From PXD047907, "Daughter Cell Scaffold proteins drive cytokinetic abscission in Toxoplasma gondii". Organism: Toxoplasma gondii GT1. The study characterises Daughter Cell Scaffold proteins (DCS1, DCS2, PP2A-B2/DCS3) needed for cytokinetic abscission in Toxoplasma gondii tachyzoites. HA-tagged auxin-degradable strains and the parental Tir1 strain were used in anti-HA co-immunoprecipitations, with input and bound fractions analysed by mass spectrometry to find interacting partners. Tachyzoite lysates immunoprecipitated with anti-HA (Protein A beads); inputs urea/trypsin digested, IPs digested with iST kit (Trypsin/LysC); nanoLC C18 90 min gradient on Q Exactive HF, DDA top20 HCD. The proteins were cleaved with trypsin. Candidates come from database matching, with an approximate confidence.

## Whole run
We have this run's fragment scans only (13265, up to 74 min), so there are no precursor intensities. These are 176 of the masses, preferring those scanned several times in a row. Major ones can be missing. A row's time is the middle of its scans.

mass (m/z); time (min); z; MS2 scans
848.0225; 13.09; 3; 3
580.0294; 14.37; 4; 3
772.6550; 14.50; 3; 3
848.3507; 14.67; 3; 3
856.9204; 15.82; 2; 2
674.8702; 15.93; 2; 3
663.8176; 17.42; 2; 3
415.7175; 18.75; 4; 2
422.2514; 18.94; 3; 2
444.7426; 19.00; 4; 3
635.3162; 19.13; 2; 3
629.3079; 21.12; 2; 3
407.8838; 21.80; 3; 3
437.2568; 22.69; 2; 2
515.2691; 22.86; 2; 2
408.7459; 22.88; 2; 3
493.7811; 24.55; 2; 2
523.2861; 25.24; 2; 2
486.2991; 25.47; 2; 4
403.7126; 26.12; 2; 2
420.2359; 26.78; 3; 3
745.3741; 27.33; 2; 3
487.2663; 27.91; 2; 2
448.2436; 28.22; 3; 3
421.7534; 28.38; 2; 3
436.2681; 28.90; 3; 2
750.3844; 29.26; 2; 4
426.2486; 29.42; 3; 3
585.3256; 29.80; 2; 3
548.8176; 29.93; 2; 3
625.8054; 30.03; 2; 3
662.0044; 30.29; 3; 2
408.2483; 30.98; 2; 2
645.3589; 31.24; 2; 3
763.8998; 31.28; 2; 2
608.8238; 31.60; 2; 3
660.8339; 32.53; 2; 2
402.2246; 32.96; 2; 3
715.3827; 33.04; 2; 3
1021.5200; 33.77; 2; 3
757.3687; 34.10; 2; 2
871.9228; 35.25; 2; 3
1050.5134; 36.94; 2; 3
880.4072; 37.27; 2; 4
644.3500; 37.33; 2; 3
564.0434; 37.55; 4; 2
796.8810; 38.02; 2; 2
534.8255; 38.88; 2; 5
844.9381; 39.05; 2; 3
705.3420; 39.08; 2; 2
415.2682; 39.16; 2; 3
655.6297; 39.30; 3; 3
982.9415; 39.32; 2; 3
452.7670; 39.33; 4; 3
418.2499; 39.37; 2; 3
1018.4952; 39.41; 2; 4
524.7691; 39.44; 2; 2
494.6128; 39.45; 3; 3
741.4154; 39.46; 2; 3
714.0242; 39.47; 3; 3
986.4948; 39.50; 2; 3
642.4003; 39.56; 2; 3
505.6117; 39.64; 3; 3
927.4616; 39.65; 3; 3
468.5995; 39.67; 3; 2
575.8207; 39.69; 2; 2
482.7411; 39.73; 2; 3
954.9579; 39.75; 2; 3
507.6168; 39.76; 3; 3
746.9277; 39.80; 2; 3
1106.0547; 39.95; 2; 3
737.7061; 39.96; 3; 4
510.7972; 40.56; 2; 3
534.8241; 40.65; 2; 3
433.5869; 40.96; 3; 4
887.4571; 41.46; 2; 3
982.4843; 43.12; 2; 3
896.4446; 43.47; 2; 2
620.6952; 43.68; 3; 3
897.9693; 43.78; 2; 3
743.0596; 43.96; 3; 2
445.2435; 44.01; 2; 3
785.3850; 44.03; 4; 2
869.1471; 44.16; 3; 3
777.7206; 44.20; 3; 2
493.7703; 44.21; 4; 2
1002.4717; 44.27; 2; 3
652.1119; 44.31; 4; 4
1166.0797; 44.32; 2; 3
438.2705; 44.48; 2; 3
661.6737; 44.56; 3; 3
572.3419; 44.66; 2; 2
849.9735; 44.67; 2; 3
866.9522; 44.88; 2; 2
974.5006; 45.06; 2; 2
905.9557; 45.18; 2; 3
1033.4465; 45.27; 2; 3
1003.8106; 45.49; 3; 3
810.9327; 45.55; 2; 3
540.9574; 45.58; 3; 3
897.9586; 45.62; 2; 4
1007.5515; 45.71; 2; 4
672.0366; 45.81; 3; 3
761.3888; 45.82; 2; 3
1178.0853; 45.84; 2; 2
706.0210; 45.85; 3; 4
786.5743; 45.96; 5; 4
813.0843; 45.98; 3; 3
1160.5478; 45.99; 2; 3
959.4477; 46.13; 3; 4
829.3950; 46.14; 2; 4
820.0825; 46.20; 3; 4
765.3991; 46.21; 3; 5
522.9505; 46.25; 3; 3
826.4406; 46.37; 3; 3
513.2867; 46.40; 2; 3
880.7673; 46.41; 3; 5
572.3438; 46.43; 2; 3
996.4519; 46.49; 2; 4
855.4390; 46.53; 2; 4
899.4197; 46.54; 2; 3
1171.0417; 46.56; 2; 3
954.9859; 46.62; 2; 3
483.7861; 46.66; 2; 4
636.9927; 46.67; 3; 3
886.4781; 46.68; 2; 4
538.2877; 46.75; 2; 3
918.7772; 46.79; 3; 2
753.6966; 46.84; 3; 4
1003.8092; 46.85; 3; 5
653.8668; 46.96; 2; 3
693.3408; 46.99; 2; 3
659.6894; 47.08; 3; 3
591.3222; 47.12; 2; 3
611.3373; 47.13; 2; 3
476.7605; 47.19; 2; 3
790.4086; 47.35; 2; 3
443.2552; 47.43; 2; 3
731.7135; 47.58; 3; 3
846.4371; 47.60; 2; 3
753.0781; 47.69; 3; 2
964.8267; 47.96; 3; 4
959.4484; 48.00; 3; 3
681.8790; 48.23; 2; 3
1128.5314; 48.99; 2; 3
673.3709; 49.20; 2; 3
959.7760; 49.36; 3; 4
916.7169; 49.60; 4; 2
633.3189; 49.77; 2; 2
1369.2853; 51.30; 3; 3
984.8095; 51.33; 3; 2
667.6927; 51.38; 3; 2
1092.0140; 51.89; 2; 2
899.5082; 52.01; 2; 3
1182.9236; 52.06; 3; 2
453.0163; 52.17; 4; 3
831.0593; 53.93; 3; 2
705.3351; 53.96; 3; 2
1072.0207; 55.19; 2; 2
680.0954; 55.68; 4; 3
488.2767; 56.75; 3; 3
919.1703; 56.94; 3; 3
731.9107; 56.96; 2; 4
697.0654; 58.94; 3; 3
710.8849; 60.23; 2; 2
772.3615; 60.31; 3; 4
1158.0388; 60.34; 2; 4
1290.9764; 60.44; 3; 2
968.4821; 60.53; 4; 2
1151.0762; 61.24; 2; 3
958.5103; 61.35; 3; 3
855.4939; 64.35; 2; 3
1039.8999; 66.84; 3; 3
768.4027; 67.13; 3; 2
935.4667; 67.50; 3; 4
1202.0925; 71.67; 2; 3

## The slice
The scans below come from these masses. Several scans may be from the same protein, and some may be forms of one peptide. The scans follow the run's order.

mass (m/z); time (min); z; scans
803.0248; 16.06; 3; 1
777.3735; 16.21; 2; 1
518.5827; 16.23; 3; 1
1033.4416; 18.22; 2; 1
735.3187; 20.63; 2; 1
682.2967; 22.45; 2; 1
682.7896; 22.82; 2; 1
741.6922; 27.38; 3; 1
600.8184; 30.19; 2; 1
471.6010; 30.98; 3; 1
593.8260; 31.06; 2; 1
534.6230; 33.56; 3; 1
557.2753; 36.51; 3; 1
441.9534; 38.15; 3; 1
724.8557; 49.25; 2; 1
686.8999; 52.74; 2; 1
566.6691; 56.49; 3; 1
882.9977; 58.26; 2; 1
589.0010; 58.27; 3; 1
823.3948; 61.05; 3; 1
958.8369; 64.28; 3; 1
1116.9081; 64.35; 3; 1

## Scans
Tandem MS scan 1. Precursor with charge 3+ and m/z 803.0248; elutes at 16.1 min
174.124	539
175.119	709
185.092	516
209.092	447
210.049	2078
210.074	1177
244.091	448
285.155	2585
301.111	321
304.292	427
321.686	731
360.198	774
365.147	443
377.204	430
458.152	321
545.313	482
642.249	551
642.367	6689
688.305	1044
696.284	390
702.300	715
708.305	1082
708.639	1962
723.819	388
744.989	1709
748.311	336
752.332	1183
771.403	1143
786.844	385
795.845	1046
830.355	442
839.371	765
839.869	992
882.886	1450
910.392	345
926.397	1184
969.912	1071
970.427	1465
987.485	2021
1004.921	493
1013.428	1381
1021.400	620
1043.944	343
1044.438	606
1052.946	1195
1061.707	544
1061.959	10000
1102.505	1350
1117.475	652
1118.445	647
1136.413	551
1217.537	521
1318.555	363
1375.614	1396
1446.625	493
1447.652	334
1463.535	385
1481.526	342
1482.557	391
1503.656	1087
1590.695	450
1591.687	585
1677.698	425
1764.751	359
Fragment ions: y1+ (175.12) | y3+ (360.20) | y5+ (545.31) | y6+ (642.37) | y6++ (321.69) | y7+ (771.40) | y9+ (987.49) | y10+ (1102.51) | y11+ (1217.54) | y13+ (1375.61) | y13++ (688.31) | y14+ (1446.63) | y14++ (723.82) | y15+ (1503.66) | y15++ (752.33) | y16+ (1590.70) | y16++ (795.85) | y17+ (1677.70) | y17++ (839.37) | y18+ (1764.75) | y18++ (882.89) | y19++ (926.40) | y20++ (969.91) | y21++ (1013.43) | y22++ (1061.96) | y22+++ (708.31) | b3+ (285.16) | y7-H2O++ (377.20) | y16-H2O++ (786.84) | y17-H2O++ (830.36) | y21-NH3++ (1004.92) | y22-H2O++ (1052.95) | y23-NH3++ (1117.48) | int. PS (185.09) | y22+++ iso1 (708.64) | y17++ iso1 (839.87) | y16+ iso1 (1591.69)
First choice: GVQPSSSSSSGAGTDDSEEPGKNAR (confidence 99%)

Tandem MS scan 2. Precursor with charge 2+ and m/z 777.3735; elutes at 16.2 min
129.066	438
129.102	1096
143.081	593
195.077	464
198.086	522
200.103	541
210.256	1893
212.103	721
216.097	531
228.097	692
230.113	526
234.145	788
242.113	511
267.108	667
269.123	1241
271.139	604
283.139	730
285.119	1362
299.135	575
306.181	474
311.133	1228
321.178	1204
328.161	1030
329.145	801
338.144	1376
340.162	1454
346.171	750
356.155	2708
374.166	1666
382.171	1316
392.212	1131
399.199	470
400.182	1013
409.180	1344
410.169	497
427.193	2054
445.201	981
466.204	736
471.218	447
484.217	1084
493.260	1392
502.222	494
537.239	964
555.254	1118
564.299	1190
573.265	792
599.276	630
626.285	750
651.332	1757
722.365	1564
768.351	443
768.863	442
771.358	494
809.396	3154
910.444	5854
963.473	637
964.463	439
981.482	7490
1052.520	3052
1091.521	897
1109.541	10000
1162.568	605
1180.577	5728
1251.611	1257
Fragment ions: y2+ (234.15) | y3+ (321.18) | y4+ (392.21) | y5+ (493.26) | y6+ (564.30) | y7+ (651.33) | y8+ (722.37) | y9+ (809.40) | y10+ (910.44) | y11+ (981.48) | y12+ (1052.52) | y13+ (1109.54) | y14+ (1180.58) | y15+ (1251.61) | b2+ (129.07) | b3+ (216.10) | b5+ (374.17) | b6+ (445.20) | b7+ (502.22) | b8+ (573.27) | y1-H2O+ (129.10) | y11-H2O+ (963.47) | y11-NH3+ (964.46) | y13-H2O+ (1091.52) | y14-H2O+ (1162.57) | b3-H2O+ (198.09) | b4-H2O+ (285.12) | b5-H2O+ (356.16) | b6-H2O+ (427.19) | b7-H2O+ (484.22) | b8-H2O+ (555.25) | b9-H2O+ (626.29) | a5+ (346.17) | parent-NH3++ (768.86) | int. AA (143.08) | int. AAG (200.10) | int. SAA-H2O (212.10) | int. SAA (230.11) | int. AAGA (271.14)
First choice: AGSSAAGAATSASATASSK (confidence 99%)

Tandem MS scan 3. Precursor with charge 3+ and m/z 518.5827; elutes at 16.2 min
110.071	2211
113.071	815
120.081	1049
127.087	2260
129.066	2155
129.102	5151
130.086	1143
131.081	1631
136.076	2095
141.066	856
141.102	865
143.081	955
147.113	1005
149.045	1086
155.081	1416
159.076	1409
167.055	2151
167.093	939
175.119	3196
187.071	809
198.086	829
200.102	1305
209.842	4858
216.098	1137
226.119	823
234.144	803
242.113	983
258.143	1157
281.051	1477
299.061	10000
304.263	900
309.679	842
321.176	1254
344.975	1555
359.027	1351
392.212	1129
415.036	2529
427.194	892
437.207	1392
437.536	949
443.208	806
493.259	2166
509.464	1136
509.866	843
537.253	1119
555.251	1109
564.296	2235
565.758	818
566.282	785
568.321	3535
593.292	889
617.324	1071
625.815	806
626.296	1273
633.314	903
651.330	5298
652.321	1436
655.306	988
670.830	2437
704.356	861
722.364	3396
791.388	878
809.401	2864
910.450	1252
The same neutral mass as scan 2, in a different charge state and at about the same time. Recurring here: scan 2's y3+, y4+, y5+, y6+, y7+, y8+, y9+ and y10+.
Fragment ions: y1+ (147.11) | y2+ (234.14) | y3+ (321.18) | y4+ (392.21) | y5+ (493.26) | y6+ (564.30) | y7+ (651.33) | y8+ (722.36) | y9+ (809.40) | y10+ (910.45) | b2+ (129.07) | b3+ (216.10) | y1-H2O+ (129.10) | y1-NH3+ (130.09) | y7-H2O+ (633.31) | y8-H2O+ (704.36) | y9-H2O+ (791.39) | b3-H2O+ (198.09) | b6-H2O+ (427.19) | b8-H2O+ (555.25) | b9-H2O+ (626.30) | int. AAG (200.10)
First choice: AGSSAAGAATSASATASSK (confidence 99%)

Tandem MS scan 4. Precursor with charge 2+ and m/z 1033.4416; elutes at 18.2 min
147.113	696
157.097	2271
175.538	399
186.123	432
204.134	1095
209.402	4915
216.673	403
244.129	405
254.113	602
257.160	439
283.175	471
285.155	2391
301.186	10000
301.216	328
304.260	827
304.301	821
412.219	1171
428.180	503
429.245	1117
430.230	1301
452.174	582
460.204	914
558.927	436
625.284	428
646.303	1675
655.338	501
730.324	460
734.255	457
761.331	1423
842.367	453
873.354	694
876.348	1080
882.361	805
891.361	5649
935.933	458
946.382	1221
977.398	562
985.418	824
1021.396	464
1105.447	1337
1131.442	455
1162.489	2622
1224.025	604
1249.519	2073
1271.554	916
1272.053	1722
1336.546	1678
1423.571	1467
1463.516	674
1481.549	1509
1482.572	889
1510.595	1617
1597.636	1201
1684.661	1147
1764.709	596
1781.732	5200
Relative to scan 1, the neutral mass is about 341.18 Da lighter. The peaks in common include scan 1's b3+. Shifted by that mass: scan 1's y5+ to 204.13 (y2+ here), y6+ to 301.19 (y3+ here), y7+ to 430.23 (y4+ here), y9+ to 646.30 (y6+ here), y10+ to 761.33 (y7+ here).
Fragment ions: y1+ (147.11) | y2+ (204.13) | y3+ (301.19) | y4+ (430.23) | y6+ (646.30) | y7+ (761.33) | y8+ (876.35) | y9+ (977.40) | y11+ (1105.45) | y12+ (1162.49) | y13+ (1249.52) | y14+ (1336.55) | y15+ (1423.57) | y16+ (1510.60) | y17+ (1597.64) | y18+ (1684.66) | y19+ (1781.73) | y19++ (891.36) | b2+ (157.10) | b3+ (285.16) | b8+ (730.32) | y2-H2O+ (186.12) | y3-H2O+ (283.18) | y4-H2O+ (412.22) | y19-NH3+ (1764.71) | y19-H2O++ (882.36) | y20-H2O++ (946.38) | b7-H2O+ (625.28) | a3+ (257.16)
First choice: GVQPSSSSSSGAGTDDSEEPGK (confidence 99%)

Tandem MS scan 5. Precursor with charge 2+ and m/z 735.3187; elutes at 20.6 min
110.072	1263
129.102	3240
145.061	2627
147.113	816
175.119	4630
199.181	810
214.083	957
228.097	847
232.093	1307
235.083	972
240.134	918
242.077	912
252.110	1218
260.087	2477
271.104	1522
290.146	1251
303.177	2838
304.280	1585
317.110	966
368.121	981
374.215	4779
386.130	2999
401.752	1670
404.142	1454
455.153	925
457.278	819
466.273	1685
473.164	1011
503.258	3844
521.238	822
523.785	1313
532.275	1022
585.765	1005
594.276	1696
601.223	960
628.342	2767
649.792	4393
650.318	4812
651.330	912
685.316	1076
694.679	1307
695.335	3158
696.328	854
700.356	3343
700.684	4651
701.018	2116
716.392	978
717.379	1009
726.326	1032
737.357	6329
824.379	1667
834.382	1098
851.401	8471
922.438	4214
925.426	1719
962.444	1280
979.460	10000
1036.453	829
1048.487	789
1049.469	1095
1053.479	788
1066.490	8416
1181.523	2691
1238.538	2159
Fragment ions: y1+ (175.12) | y3+ (303.18) | y4+ (374.22) | y5+ (503.26) | y6+ (650.32) | y7+ (737.36) | y8+ (851.40) | y9+ (922.44) | y10+ (979.46) | y11+ (1066.49) | y12+ (1181.52) | y13+ (1238.54) | b2+ (145.06) | b3+ (232.09) | b5+ (404.14) | y8-NH3+ (834.38) | y10-NH3+ (962.44) | y11-H2O+ (1048.49) | y11-NH3+ (1049.47) | b3-H2O+ (214.08) | b4-H2O+ (271.10) | b5-H2O+ (386.13) | b6-H2O+ (473.16) | b8-H2O+ (601.22) | int. SGD-H2O (242.08) | int. SGD (260.09) | int. GSGD (317.11)
First choice: SGSGDSGANSFEAGAR (confidence 99%)

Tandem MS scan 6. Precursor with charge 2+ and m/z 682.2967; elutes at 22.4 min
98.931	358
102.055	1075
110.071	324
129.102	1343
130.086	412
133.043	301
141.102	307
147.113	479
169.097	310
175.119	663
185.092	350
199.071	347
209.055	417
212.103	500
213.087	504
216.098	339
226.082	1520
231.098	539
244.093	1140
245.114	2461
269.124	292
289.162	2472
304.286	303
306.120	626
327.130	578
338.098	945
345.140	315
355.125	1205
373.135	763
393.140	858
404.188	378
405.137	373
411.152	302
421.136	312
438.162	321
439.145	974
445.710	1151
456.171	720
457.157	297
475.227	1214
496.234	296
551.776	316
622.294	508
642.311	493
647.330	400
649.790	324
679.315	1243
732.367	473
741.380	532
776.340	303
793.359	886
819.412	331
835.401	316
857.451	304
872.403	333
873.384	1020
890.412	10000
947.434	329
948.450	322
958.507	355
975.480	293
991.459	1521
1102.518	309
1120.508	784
Fragment ions: y1+ (175.12) | y2+ (289.16) | y3+ (404.19) | y4+ (475.23) | y5+ (622.29) | y6+ (679.32) | y7+ (793.36) | y8+ (890.41) | y8++ (445.71) | y9+ (991.46) | y9++ (496.23) | y10+ (1120.51) | b2+ (244.09) | b3+ (373.14) | y7-NH3+ (776.34) | y8-H2O+ (872.40) | y8-NH3+ (873.38) | b2-H2O+ (226.08) | b3-H2O+ (355.13) | b4-H2O+ (456.17) | b4-NH3+ (457.16) | a1+ (102.06) | a2+ (216.10) | a3+ (345.14) | int. PN (212.10) | int. ET-H2O (213.09) | int. ET (231.10) | int. PNG (269.12)
First choice: ENETPNGFADNR (confidence 99%)

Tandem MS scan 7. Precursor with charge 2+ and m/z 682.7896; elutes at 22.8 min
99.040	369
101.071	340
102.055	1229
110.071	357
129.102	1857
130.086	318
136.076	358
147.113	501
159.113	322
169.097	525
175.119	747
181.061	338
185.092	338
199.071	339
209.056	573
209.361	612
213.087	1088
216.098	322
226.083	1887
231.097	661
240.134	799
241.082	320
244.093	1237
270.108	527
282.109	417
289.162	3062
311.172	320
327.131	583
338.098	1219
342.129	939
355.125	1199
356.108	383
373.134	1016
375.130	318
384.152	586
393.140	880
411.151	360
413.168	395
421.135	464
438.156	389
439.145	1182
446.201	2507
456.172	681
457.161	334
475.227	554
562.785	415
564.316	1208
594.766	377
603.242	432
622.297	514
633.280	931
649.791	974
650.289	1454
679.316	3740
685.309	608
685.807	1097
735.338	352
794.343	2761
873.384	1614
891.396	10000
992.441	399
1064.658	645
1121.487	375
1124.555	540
Against scan 6, this peptide measures about 0.99 Da heavier. Recurring here: that scan's b2+, b3+, y1+, y2+, y4+, y5+ and y6+. Moved by the same mass, divided by the ion's charge: that scan's y7+ to 794.34, y8+ to 891.40, y8++ to 446.20, y9+ to 992.44, y10+ to 1121.49.
Fragment ions: y1+ (175.12) | y2+ (289.16) | y4+ (475.23) | y5+ (622.30) | y6+ (679.32) | y7+ (794.34) | y8+ (891.40) | y8++ (446.20) | y9+ (992.44) | y10+ (1121.49) | b2+ (244.09) | b3+ (373.13) | y8-H2O+ (873.38) | b2-H2O+ (226.08) | b3-H2O+ (355.13) | b3-NH3+ (356.11) | b4-H2O+ (456.17) | b4-NH3+ (457.16) | a1+ (102.06) | a2+ (216.10) | int. PN[Deamidated]-CO (185.09) | int. PN[Deamidated] (213.09) | int. ET (231.10) | int. PN[Deamidated]G (270.11) | int. PN[Deamidated]GFAD (603.24)
First choice: ENETPN[Deamidated]GFADNR (confidence 99%)

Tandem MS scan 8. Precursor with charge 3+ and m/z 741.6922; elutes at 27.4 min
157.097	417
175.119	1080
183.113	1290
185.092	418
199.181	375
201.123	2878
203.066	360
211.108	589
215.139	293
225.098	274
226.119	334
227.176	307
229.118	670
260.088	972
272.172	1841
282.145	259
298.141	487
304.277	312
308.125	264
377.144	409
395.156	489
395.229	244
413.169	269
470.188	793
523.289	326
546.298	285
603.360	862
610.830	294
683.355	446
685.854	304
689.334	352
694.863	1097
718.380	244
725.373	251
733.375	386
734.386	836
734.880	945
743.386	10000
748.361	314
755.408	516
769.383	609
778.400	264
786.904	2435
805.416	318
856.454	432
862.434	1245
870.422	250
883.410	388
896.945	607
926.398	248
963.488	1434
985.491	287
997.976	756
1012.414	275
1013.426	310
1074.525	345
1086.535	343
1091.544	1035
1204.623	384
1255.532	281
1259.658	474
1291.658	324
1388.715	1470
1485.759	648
Fragment ions: y1+ (175.12) | y5+ (603.36) | y6+ (718.38) | y7+ (805.42) | y8+ (862.43) | y9+ (963.49) | y10+ (1091.54) | y11+ (1204.62) | y12+ (1291.66) | y13+ (1388.72) | y13++ (694.86) | y14+ (1485.76) | y14++ (743.39) | y15++ (786.90) | y17++ (896.95) | y19++ (997.98) | b2+ (229.12) | y10-NH3+ (1074.53) | y13-H2O++ (685.85) | y14-H2O++ (734.39) | y14-NH3++ (734.88) | b2-H2O+ (211.11) | b3-H2O+ (298.14) | b4-H2O+ (413.17) | b5-H2O+ (470.19) | a2+ (201.12) | int. SP-CO (157.10) | int. SP (185.09) | int. SD (203.07) | int. SDG (260.09) | int. SPP (282.15) | int. GYS (308.13) | int. PPSL (395.23) | int. PPSLQ (523.29)
First choice: EVSDGYSPPSLQTGSDATQKR (confidence 99%)

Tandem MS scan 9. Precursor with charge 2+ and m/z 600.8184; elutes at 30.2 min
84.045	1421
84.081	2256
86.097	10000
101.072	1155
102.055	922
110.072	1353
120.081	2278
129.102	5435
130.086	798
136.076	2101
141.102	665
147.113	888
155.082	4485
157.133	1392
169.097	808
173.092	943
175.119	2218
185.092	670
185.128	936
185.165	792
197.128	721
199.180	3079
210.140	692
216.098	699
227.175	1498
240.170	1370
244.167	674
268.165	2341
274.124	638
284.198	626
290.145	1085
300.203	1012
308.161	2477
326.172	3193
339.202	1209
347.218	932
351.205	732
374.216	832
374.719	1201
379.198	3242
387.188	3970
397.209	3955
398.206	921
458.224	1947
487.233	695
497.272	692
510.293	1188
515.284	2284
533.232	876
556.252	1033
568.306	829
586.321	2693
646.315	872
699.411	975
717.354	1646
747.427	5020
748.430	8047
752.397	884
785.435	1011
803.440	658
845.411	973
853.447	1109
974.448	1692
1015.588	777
Fragment ions: y1+ (175.12) | y2+ (290.15) | y4+ (533.23) | y5+ (646.32) | y6+ (717.35) | y7+ (845.41) | y8+ (974.45) | b2+ (227.18) | a2+ (199.18) | E-H2O immonium (84.05) | L/I immonium (86.10) | Q immonium (101.07) | E immonium (102.06)
First choice: LLEQALQDDR (confidence 99%)

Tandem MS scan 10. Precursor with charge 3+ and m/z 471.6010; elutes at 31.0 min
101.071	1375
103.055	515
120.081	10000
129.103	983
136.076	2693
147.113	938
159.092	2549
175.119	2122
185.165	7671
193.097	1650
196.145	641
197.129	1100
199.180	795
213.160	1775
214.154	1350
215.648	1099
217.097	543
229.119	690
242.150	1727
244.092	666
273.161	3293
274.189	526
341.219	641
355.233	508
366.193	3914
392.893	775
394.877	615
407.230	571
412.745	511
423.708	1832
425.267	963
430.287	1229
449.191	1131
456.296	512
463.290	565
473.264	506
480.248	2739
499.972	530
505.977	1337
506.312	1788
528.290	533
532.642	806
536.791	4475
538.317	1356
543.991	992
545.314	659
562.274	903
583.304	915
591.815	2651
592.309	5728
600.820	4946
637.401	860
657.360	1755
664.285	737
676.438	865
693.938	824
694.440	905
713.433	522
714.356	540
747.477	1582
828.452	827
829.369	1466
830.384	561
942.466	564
Fragment ions: y1+ (175.12) | y2+ (274.19) | y3+ (430.29) | y3++ (215.65) | y4+ (545.31) | y4++ (273.16) | y6++ (366.19) | y7++ (423.71) | y8++ (480.25) | y9++ (536.79) | y10++ (600.82) | y11++ (657.36) | b2+ (213.16) | b3+ (341.22) | y4-NH3+ (528.29) | y6-NH3+ (714.36) | y8-NH3+ (942.47) | y10-H2O++ (591.82) | y10-NH3++ (592.31) | a2+ (185.17) | int. IQ-CO (214.15) | int. ID (229.12) | int. IQ (242.15) | int. IQL (355.23) | Q immonium (101.07)
First choice: VIQLIDADDRVR (confidence 99%)

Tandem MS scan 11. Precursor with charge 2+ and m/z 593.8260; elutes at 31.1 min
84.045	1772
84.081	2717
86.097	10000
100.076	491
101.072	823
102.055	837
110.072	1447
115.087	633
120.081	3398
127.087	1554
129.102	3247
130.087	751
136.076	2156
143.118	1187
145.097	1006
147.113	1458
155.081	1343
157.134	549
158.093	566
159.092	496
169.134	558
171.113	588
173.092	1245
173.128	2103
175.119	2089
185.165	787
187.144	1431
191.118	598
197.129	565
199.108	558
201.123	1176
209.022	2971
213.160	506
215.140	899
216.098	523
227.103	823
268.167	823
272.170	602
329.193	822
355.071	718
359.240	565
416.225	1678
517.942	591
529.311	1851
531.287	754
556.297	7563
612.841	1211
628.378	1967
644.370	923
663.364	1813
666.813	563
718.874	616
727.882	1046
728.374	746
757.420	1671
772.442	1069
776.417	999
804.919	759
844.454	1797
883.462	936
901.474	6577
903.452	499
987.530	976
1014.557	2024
Fragment ions: y1+ (175.12) | y2+ (272.17) | y3+ (329.19) | y4+ (416.23) | y5+ (529.31) | y6+ (628.38) | y7+ (757.42) | y8+ (844.45) | y9+ (901.47) | y10+ (1014.56) | b2+ (173.09) | y1-NH3+ (158.09) | y9-H2O+ (883.46) | b2-H2O+ (155.08) | b3-H2O+ (268.17) | a2+ (145.10) | E-H2O immonium (84.05) | L/I immonium (86.10) | E immonium (102.06)
First choice: ATLGSEVLSGPR (confidence 99%)

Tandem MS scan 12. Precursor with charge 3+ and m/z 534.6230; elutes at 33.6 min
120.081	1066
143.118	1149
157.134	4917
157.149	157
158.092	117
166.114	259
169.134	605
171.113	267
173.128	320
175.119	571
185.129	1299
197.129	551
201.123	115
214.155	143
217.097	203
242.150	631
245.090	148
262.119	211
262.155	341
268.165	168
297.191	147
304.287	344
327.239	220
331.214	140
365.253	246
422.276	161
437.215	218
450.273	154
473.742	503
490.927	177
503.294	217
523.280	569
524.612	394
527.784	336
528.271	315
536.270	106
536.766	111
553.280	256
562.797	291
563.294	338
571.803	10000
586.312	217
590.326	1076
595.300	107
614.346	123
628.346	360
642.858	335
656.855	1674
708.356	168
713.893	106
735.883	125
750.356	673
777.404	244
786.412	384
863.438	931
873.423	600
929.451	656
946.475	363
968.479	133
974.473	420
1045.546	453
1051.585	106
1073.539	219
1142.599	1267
Fragment ions: none
First choice: unidentified

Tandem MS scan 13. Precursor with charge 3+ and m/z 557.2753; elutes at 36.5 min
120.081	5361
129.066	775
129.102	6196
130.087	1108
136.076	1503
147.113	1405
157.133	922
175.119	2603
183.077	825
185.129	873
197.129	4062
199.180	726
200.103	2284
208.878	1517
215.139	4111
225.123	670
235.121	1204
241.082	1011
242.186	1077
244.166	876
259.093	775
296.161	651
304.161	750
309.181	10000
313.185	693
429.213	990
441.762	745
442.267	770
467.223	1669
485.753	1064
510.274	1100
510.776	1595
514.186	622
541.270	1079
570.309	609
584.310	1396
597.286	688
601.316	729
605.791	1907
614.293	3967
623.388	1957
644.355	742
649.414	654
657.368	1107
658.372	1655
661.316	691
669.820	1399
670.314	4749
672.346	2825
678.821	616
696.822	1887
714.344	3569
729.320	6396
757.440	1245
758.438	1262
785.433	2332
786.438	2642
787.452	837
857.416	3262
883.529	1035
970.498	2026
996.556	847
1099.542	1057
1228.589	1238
Fragment ions: y1+ (175.12) | y2+ (304.16) | y3+ (467.22) | y4+ (614.29) | y5+ (729.32) | y6+ (857.42) | y6++ (429.21) | y7+ (970.50) | y7++ (485.75) | y8+ (1099.54) | y9+ (1228.59) | y10++ (678.82) | y11++ (714.34) | y8-H2O++ (541.27) | y9-H2O++ (605.79) | y10-H2O++ (669.82) | y10-NH3++ (670.31) | b2-H2O+ (225.12) | b3-H2O+ (296.16) | a2+ (215.14) | int. LA-CO (157.13) | int. LA (185.13) | int. AQ (200.10) | int. EE-H2O (241.08) | int. LK (242.19) | int. EE (259.09) | int. LAQ (313.19) | F immonium (120.08) | Y immonium (136.08)
First choice: ELAQEELKDFYER (confidence 99%)

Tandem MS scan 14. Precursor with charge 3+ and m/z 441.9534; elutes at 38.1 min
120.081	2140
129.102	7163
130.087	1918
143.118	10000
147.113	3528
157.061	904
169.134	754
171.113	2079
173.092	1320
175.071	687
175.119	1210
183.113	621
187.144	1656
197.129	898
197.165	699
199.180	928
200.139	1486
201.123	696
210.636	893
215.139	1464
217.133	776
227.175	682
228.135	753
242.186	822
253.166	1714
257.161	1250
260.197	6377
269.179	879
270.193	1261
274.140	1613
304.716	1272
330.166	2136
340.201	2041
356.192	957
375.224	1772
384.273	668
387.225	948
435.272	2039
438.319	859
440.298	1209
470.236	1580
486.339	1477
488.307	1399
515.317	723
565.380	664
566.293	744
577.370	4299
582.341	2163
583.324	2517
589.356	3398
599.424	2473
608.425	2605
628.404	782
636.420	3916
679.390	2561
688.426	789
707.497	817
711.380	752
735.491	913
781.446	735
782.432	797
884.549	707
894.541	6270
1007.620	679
Fragment ions: y1+ (147.11) | y2+ (260.20) | y3+ (375.22) | y4+ (488.31) | y5+ (589.36) | y6+ (688.43) | y8+ (884.55) | y10++ (577.37) | b2+ (171.11) | b4+ (440.30) | b5++ (269.18) | b6+ (636.42) | b7+ (735.49) | y1-H2O+ (129.10) | y1-NH3+ (130.09) | y2-H2O+ (242.19) | a2+ (143.12) | a6+ (608.43) | a7+ (707.50) | int. TLD (330.17)
First choice: GLLRPVVTLDLK (confidence 99%)

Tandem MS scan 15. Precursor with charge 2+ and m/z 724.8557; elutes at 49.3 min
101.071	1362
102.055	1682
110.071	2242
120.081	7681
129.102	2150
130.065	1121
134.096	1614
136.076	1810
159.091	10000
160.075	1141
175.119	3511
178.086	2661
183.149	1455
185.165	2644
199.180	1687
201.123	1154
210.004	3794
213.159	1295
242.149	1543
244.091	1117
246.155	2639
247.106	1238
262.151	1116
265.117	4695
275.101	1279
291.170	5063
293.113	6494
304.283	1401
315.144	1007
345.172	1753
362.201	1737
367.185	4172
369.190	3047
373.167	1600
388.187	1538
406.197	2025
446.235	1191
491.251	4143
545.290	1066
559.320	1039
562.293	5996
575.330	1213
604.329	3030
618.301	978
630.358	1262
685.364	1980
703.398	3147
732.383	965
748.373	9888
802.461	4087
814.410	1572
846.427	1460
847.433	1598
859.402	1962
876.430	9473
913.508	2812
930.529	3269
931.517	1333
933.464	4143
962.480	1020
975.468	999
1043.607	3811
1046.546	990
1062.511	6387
Fragment ions: y1+ (175.12) | y2+ (262.15) | y4+ (491.25) | y5+ (562.29) | y6+ (748.37) | y7+ (876.43) | y8+ (1062.51) | b2+ (201.12) | y7-NH3+ (859.40) | b3-H2O+ (369.19) | Q immonium (101.07) | W immonium (159.09)
First choice: LSWWQWATQSR (confidence 99%)

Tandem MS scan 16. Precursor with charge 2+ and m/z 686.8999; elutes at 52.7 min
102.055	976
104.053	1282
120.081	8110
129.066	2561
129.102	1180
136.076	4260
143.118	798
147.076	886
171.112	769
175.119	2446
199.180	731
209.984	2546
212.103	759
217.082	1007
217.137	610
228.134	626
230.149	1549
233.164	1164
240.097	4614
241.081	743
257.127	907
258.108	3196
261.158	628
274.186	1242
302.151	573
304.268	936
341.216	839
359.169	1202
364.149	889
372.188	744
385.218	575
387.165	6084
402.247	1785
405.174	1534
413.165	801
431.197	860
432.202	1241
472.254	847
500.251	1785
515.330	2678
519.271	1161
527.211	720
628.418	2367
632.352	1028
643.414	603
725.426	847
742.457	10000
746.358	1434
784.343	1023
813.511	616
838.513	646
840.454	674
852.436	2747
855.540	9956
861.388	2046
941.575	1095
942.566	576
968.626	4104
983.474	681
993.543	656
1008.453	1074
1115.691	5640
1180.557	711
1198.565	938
Fragment ions: y1+ (175.12) | y2+ (274.19) | y3+ (402.25) | y4+ (515.33) | y5+ (628.42) | y6+ (742.46) | y7+ (855.54) | y8+ (968.63) | y9+ (1115.69) | b2+ (258.11) | b3+ (405.17) | y3-NH3+ (385.22) | y6-NH3+ (725.43) | y7-NH3+ (838.51) | b2-H2O+ (240.10) | b2-NH3+ (241.08) | b3-H2O+ (387.17) | b4-H2O+ (500.25) | b7-H2O+ (840.45) | a1+ (102.06) | int. LN (228.13) | int. FL-CO (233.16) | int. FL (261.16) | int. LLN (341.22) | F immonium (120.08)
First choice: EQFLLNLLQVR (confidence 99%)
Likely also present: VAMIGSGMIGGTMGYLC[Carbamidomethyl]ALR, 3+, precursor 686.67. Ions: b2+ (171.11) | b3+ (302.15) | y4+ (519.27) | y5+ (632.35) | y7+ (852.44) | y8+ (983.47) | y11+ (1198.57)

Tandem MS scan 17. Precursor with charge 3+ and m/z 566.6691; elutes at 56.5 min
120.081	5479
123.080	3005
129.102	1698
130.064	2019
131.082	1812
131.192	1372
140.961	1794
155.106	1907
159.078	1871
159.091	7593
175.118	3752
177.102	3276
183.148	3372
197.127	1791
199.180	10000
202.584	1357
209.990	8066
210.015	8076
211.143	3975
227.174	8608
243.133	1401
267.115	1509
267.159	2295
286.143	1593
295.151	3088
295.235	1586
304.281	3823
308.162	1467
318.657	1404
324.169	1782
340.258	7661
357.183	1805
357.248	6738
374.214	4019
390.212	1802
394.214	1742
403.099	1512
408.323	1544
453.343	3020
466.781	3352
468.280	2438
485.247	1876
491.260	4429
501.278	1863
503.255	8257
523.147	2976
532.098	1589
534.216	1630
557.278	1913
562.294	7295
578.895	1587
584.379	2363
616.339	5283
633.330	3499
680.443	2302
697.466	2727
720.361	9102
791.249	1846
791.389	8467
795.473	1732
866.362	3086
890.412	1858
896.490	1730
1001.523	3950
Fragment ions: y1+ (175.12) | y3+ (390.21) | y4+ (491.26) | y5+ (562.29) | y6+ (633.33) | y7+ (720.36) | y8+ (791.39) | y10+ (1001.52) | y10++ (501.28) | b2+ (227.17) | b3+ (340.26) | b4+ (453.34) | b6+ (697.47) | y6-H2O++ (308.16) | a2+ (199.18)
First choice: LLLLLMPLASAATQSR (confidence 99%)

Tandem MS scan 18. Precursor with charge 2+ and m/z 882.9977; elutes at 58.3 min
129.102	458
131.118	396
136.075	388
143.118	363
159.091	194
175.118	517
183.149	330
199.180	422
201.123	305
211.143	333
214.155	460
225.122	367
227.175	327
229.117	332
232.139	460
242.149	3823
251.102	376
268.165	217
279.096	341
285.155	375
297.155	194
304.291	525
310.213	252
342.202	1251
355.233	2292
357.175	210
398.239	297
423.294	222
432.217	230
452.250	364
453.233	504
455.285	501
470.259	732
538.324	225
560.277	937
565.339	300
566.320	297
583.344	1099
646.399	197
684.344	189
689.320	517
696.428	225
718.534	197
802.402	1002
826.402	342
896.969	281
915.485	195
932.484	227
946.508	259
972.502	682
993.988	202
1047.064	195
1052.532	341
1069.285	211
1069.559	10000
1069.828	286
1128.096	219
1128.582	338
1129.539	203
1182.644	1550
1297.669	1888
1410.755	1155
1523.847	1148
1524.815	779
Fragment ions: y1+ (175.12) | y2+ (232.14) | y4+ (432.22) | y6+ (560.28) | y7+ (689.32) | y8+ (802.40) | y9+ (915.49) | y10+ (972.50) | y11+ (1069.56) | y12+ (1182.64) | y13+ (1297.67) | y14+ (1410.76) | y15+ (1523.85) | b2+ (242.15) | b3+ (355.23) | b5+ (583.34) | b6+ (696.43) | y11-NH3+ (1052.53) | b2-NH3+ (225.12) | b5-NH3+ (566.32) | a2+ (214.16) | int. LP-CO (183.15) | int. LL-CO (199.18) | int. LD-CO (201.12) | int. LP (211.14) | int. LL (227.18) | int. LD (229.12) | int. LPG (268.17) | int. LLD (342.20) | int. LLDL (455.29) | int. QLLD (470.26)
First choice: IQLLDLPGIIEGAAEGR (confidence 99%)

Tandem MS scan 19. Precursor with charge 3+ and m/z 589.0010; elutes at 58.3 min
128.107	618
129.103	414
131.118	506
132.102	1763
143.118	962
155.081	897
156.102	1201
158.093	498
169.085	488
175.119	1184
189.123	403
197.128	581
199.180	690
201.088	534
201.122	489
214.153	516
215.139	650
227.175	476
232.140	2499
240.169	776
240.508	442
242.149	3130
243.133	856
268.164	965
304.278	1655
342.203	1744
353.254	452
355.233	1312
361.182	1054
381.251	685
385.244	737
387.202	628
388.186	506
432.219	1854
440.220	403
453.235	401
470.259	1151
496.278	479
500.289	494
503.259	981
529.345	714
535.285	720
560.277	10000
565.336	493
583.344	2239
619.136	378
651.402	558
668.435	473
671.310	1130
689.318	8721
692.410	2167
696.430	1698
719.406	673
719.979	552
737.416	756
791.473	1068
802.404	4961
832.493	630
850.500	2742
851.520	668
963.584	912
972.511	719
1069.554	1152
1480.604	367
The same neutral mass as scan 18, in a different charge state and at about the same time. The peaks in common include that scan's y1+, y2+, y4+, y6+, y7+, y8+, y10+ and y11+.
Fragment ions: y1+ (175.12) | y2+ (232.14) | y3+ (361.18) | y4+ (432.22) | y5+ (503.26) | y6+ (560.28) | y7+ (689.32) | y8+ (802.40) | y10+ (972.51) | y11+ (1069.55) | y11++ (535.29) | b2+ (242.15) | b3+ (355.23) | b5+ (583.34) | b6+ (696.43) | b8+ (850.50) | b9+ (963.58) | y1-NH3+ (158.09) | y7-H2O+ (671.31) | b5-H2O+ (565.34) | b8-H2O+ (832.49) | a2+ (214.15) | a6+ (668.44) | int. PG (155.08) | int. LL-CO (199.18) | int. AE (201.09) | int. IE-CO (215.14) | int. LL (227.18) | int. IE (243.13) | int. LPG (268.16) | int. LLD (342.20) | int. LPGI (381.25) | int. QLLD (470.26)
First choice: IQLLDLPGIIEGAAEGR (confidence 99%)

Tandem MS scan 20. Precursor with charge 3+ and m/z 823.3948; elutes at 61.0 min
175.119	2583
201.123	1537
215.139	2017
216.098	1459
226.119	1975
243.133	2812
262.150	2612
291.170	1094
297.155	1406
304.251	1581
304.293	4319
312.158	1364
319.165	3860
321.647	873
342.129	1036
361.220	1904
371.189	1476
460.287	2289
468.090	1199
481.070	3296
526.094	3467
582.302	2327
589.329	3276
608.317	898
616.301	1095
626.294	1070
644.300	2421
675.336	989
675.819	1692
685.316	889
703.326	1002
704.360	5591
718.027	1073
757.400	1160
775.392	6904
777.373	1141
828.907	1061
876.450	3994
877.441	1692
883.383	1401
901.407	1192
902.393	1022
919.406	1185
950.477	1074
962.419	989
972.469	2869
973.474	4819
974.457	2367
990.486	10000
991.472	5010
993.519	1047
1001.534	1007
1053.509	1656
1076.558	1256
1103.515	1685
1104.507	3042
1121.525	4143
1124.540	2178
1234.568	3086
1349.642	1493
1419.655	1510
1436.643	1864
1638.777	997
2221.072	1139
Fragment ions: y1+ (175.12) | y2+ (262.15) | y3+ (361.22) | y4+ (460.29) | y5+ (589.33) | y6+ (704.36) | y7+ (775.39) | y8+ (876.45) | y9+ (990.49) | y10+ (1121.53) | y12+ (1349.64) | y13+ (1436.64) | b2+ (243.13) | b6+ (644.30) | b9+ (919.41) | b12+ (1234.57) | y9-H2O+ (972.47) | y9-NH3+ (973.47) | y10-H2O+ (1103.52) | y10-NH3+ (1104.51) | y13-NH3+ (1419.66) | b3-H2O+ (312.16) | b6-H2O+ (626.29) | b9-H2O+ (901.41) | a2+ (215.14) | int. IS (201.12) | int. NT (216.10)
First choice: LESAGWSSTISDLMNTADEVVSR (confidence 99%)

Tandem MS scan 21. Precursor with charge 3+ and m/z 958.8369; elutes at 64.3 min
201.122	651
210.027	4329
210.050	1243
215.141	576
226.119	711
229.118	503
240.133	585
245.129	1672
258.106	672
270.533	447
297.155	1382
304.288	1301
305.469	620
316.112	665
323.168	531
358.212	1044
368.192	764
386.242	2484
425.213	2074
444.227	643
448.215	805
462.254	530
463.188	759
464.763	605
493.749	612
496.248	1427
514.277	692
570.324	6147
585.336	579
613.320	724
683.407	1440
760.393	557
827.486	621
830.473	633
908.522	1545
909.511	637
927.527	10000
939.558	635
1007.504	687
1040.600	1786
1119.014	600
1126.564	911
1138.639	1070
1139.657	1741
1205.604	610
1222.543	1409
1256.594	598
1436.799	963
Fragment ions: y4+ (386.24) | y6+ (570.32) | y7+ (683.41) | y8+ (830.47) | y9+ (927.53) | y10+ (1040.60) | b13+ (1126.56) | y2-NH3+ (201.12) | y9-H2O+ (909.51) | b4-H2O+ (297.16) | b5-H2O+ (368.19) | b6-H2O+ (425.21) | b7-H2O+ (496.25) | int. GAP (226.12) | int. EV (229.12) | int. PAA (240.13) | int. PF (245.13) | int. GEE (316.11) | int. LPF (358.21) | int. PDSSLL (613.32)
First choice: GASVAGAPDSSLLFFGEEVLPFLPSPAAK (confidence 90%)

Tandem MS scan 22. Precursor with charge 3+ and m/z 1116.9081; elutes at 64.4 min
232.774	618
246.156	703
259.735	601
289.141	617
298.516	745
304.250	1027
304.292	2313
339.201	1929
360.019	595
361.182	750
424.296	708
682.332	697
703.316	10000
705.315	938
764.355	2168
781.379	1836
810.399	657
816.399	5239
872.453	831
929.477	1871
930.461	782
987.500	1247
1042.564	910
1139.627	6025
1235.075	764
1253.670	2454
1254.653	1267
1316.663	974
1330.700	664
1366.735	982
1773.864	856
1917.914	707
Fragment ions: y2+ (246.16) | y6+ (703.32) | y7+ (816.40) | y8+ (929.48) | y9+ (1042.56) | y10+ (1139.63) | y11+ (1253.67) | y12+ (1366.74) | b3+ (361.18) | b7+ (781.38) | b7-NH3+ (764.36) | int. PLQ (339.20)
First choice: VFNYSGLPLQIC[Carbamidomethyl]FLDSQLNPLLLPC[Carbamidomethyl]AEAR (confidence 90%)

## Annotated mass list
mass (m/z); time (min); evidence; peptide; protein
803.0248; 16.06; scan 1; GVQPSSSSSSGAGTDDSEEPGKNAR; Chorein N-terminal domain-containing protein (S7VY12)
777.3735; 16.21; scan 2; AGSSAAGAATSASATASSK; Clathrin light chain (S7UPA7)
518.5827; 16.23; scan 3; AGSSAAGAATSASATASSK; Clathrin light chain (S7UPA7)
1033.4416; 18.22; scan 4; GVQPSSSSSSGAGTDDSEEPGK; Chorein N-terminal domain-containing protein (S7VY12)
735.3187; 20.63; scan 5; SGSGDSGANSFEAGAR; Chorein N-terminal domain-containing protein (S7VY12)
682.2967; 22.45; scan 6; ENETPNGFADNR; Clathrin light chain (S7UPA7)
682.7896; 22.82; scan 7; ENETPN[Deamidated]GFADNR; Clathrin light chain (S7UPA7)
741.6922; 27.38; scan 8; EVSDGYSPPSLQTGSDATQKR; Clathrin light chain (S7UPA7)
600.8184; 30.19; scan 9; LLEQALQDDR; Leucine rich repeat-containing protein (S7VZP2)
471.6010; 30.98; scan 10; VIQLIDADDRVR; Clathrin light chain (S7UPA7)
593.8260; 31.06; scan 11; ATLGSEVLSGPR; Chorein N-terminal domain-containing protein (S7VY12)
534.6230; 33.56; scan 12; unknown; -
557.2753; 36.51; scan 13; ELAQEELKDFYER; Clathrin light chain (S7UPA7)
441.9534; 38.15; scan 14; GLLRPVVTLDLK; Chorein N-terminal domain-containing protein (S7VY12)
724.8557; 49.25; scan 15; LSWWQWATQSR; Chorein N-terminal domain-containing protein (S7VY12)
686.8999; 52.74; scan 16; EQFLLNLLQVR; Leucine rich repeat-containing protein (S7VZP2)
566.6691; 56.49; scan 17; LLLLLMPLASAATQSR; Leucine rich repeat-containing protein (S7VZP2)
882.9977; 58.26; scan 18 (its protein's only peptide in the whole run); IQLLDLPGIIEGAAEGR; Putative GTP-binding protein (A0A125YK69) (rests on one peptide)
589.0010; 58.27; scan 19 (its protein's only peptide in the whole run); IQLLDLPGIIEGAAEGR; Putative GTP-binding protein (A0A125YK69) (rests on one peptide)
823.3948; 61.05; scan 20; LESAGWSSTISDLMNTADEVVSR; Chorein N-terminal domain-containing protein (S7VY12)
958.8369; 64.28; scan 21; GASVAGAPDSSLLFFGEEVLPFLPSPAAK; Chorein N-terminal domain-containing protein (S7VY12)
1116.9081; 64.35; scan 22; VFNYSGLPLQIC[Carbamidomethyl]FLDSQLNPLLLPC[Carbamidomethyl]AEAR; Chorein N-terminal domain-containing protein (S7VY12)

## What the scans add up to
- Scans 1, 4, 5, 11, 14, 15, 20, 21 and 22: 9 peptides of Chorein N-terminal domain-containing protein (TGGT1_291180, S7VY12). These scans cover residues 519-529, 1578-1589, 3550-3565, 3745-3785, 3810-3838, 4275-4297 and 5223-5247 of its 5394 residues.
- Scans 2, 3, 6, 7, 8, 10 and 13: 5 peptides of Clathrin light chain (TGGT1_213030, S7UPA7). These scans cover residues 114-134, 224-236, 252-263, 270-281 and 284-302 of its 324 residues.
- Scans 9, 16 and 17: 3 peptides of Leucine rich repeat-containing protein (TGGT1_222660, S7VZP2). These scans cover residues 360-369, 796-806 and 1069-1084 of its 1873 residues.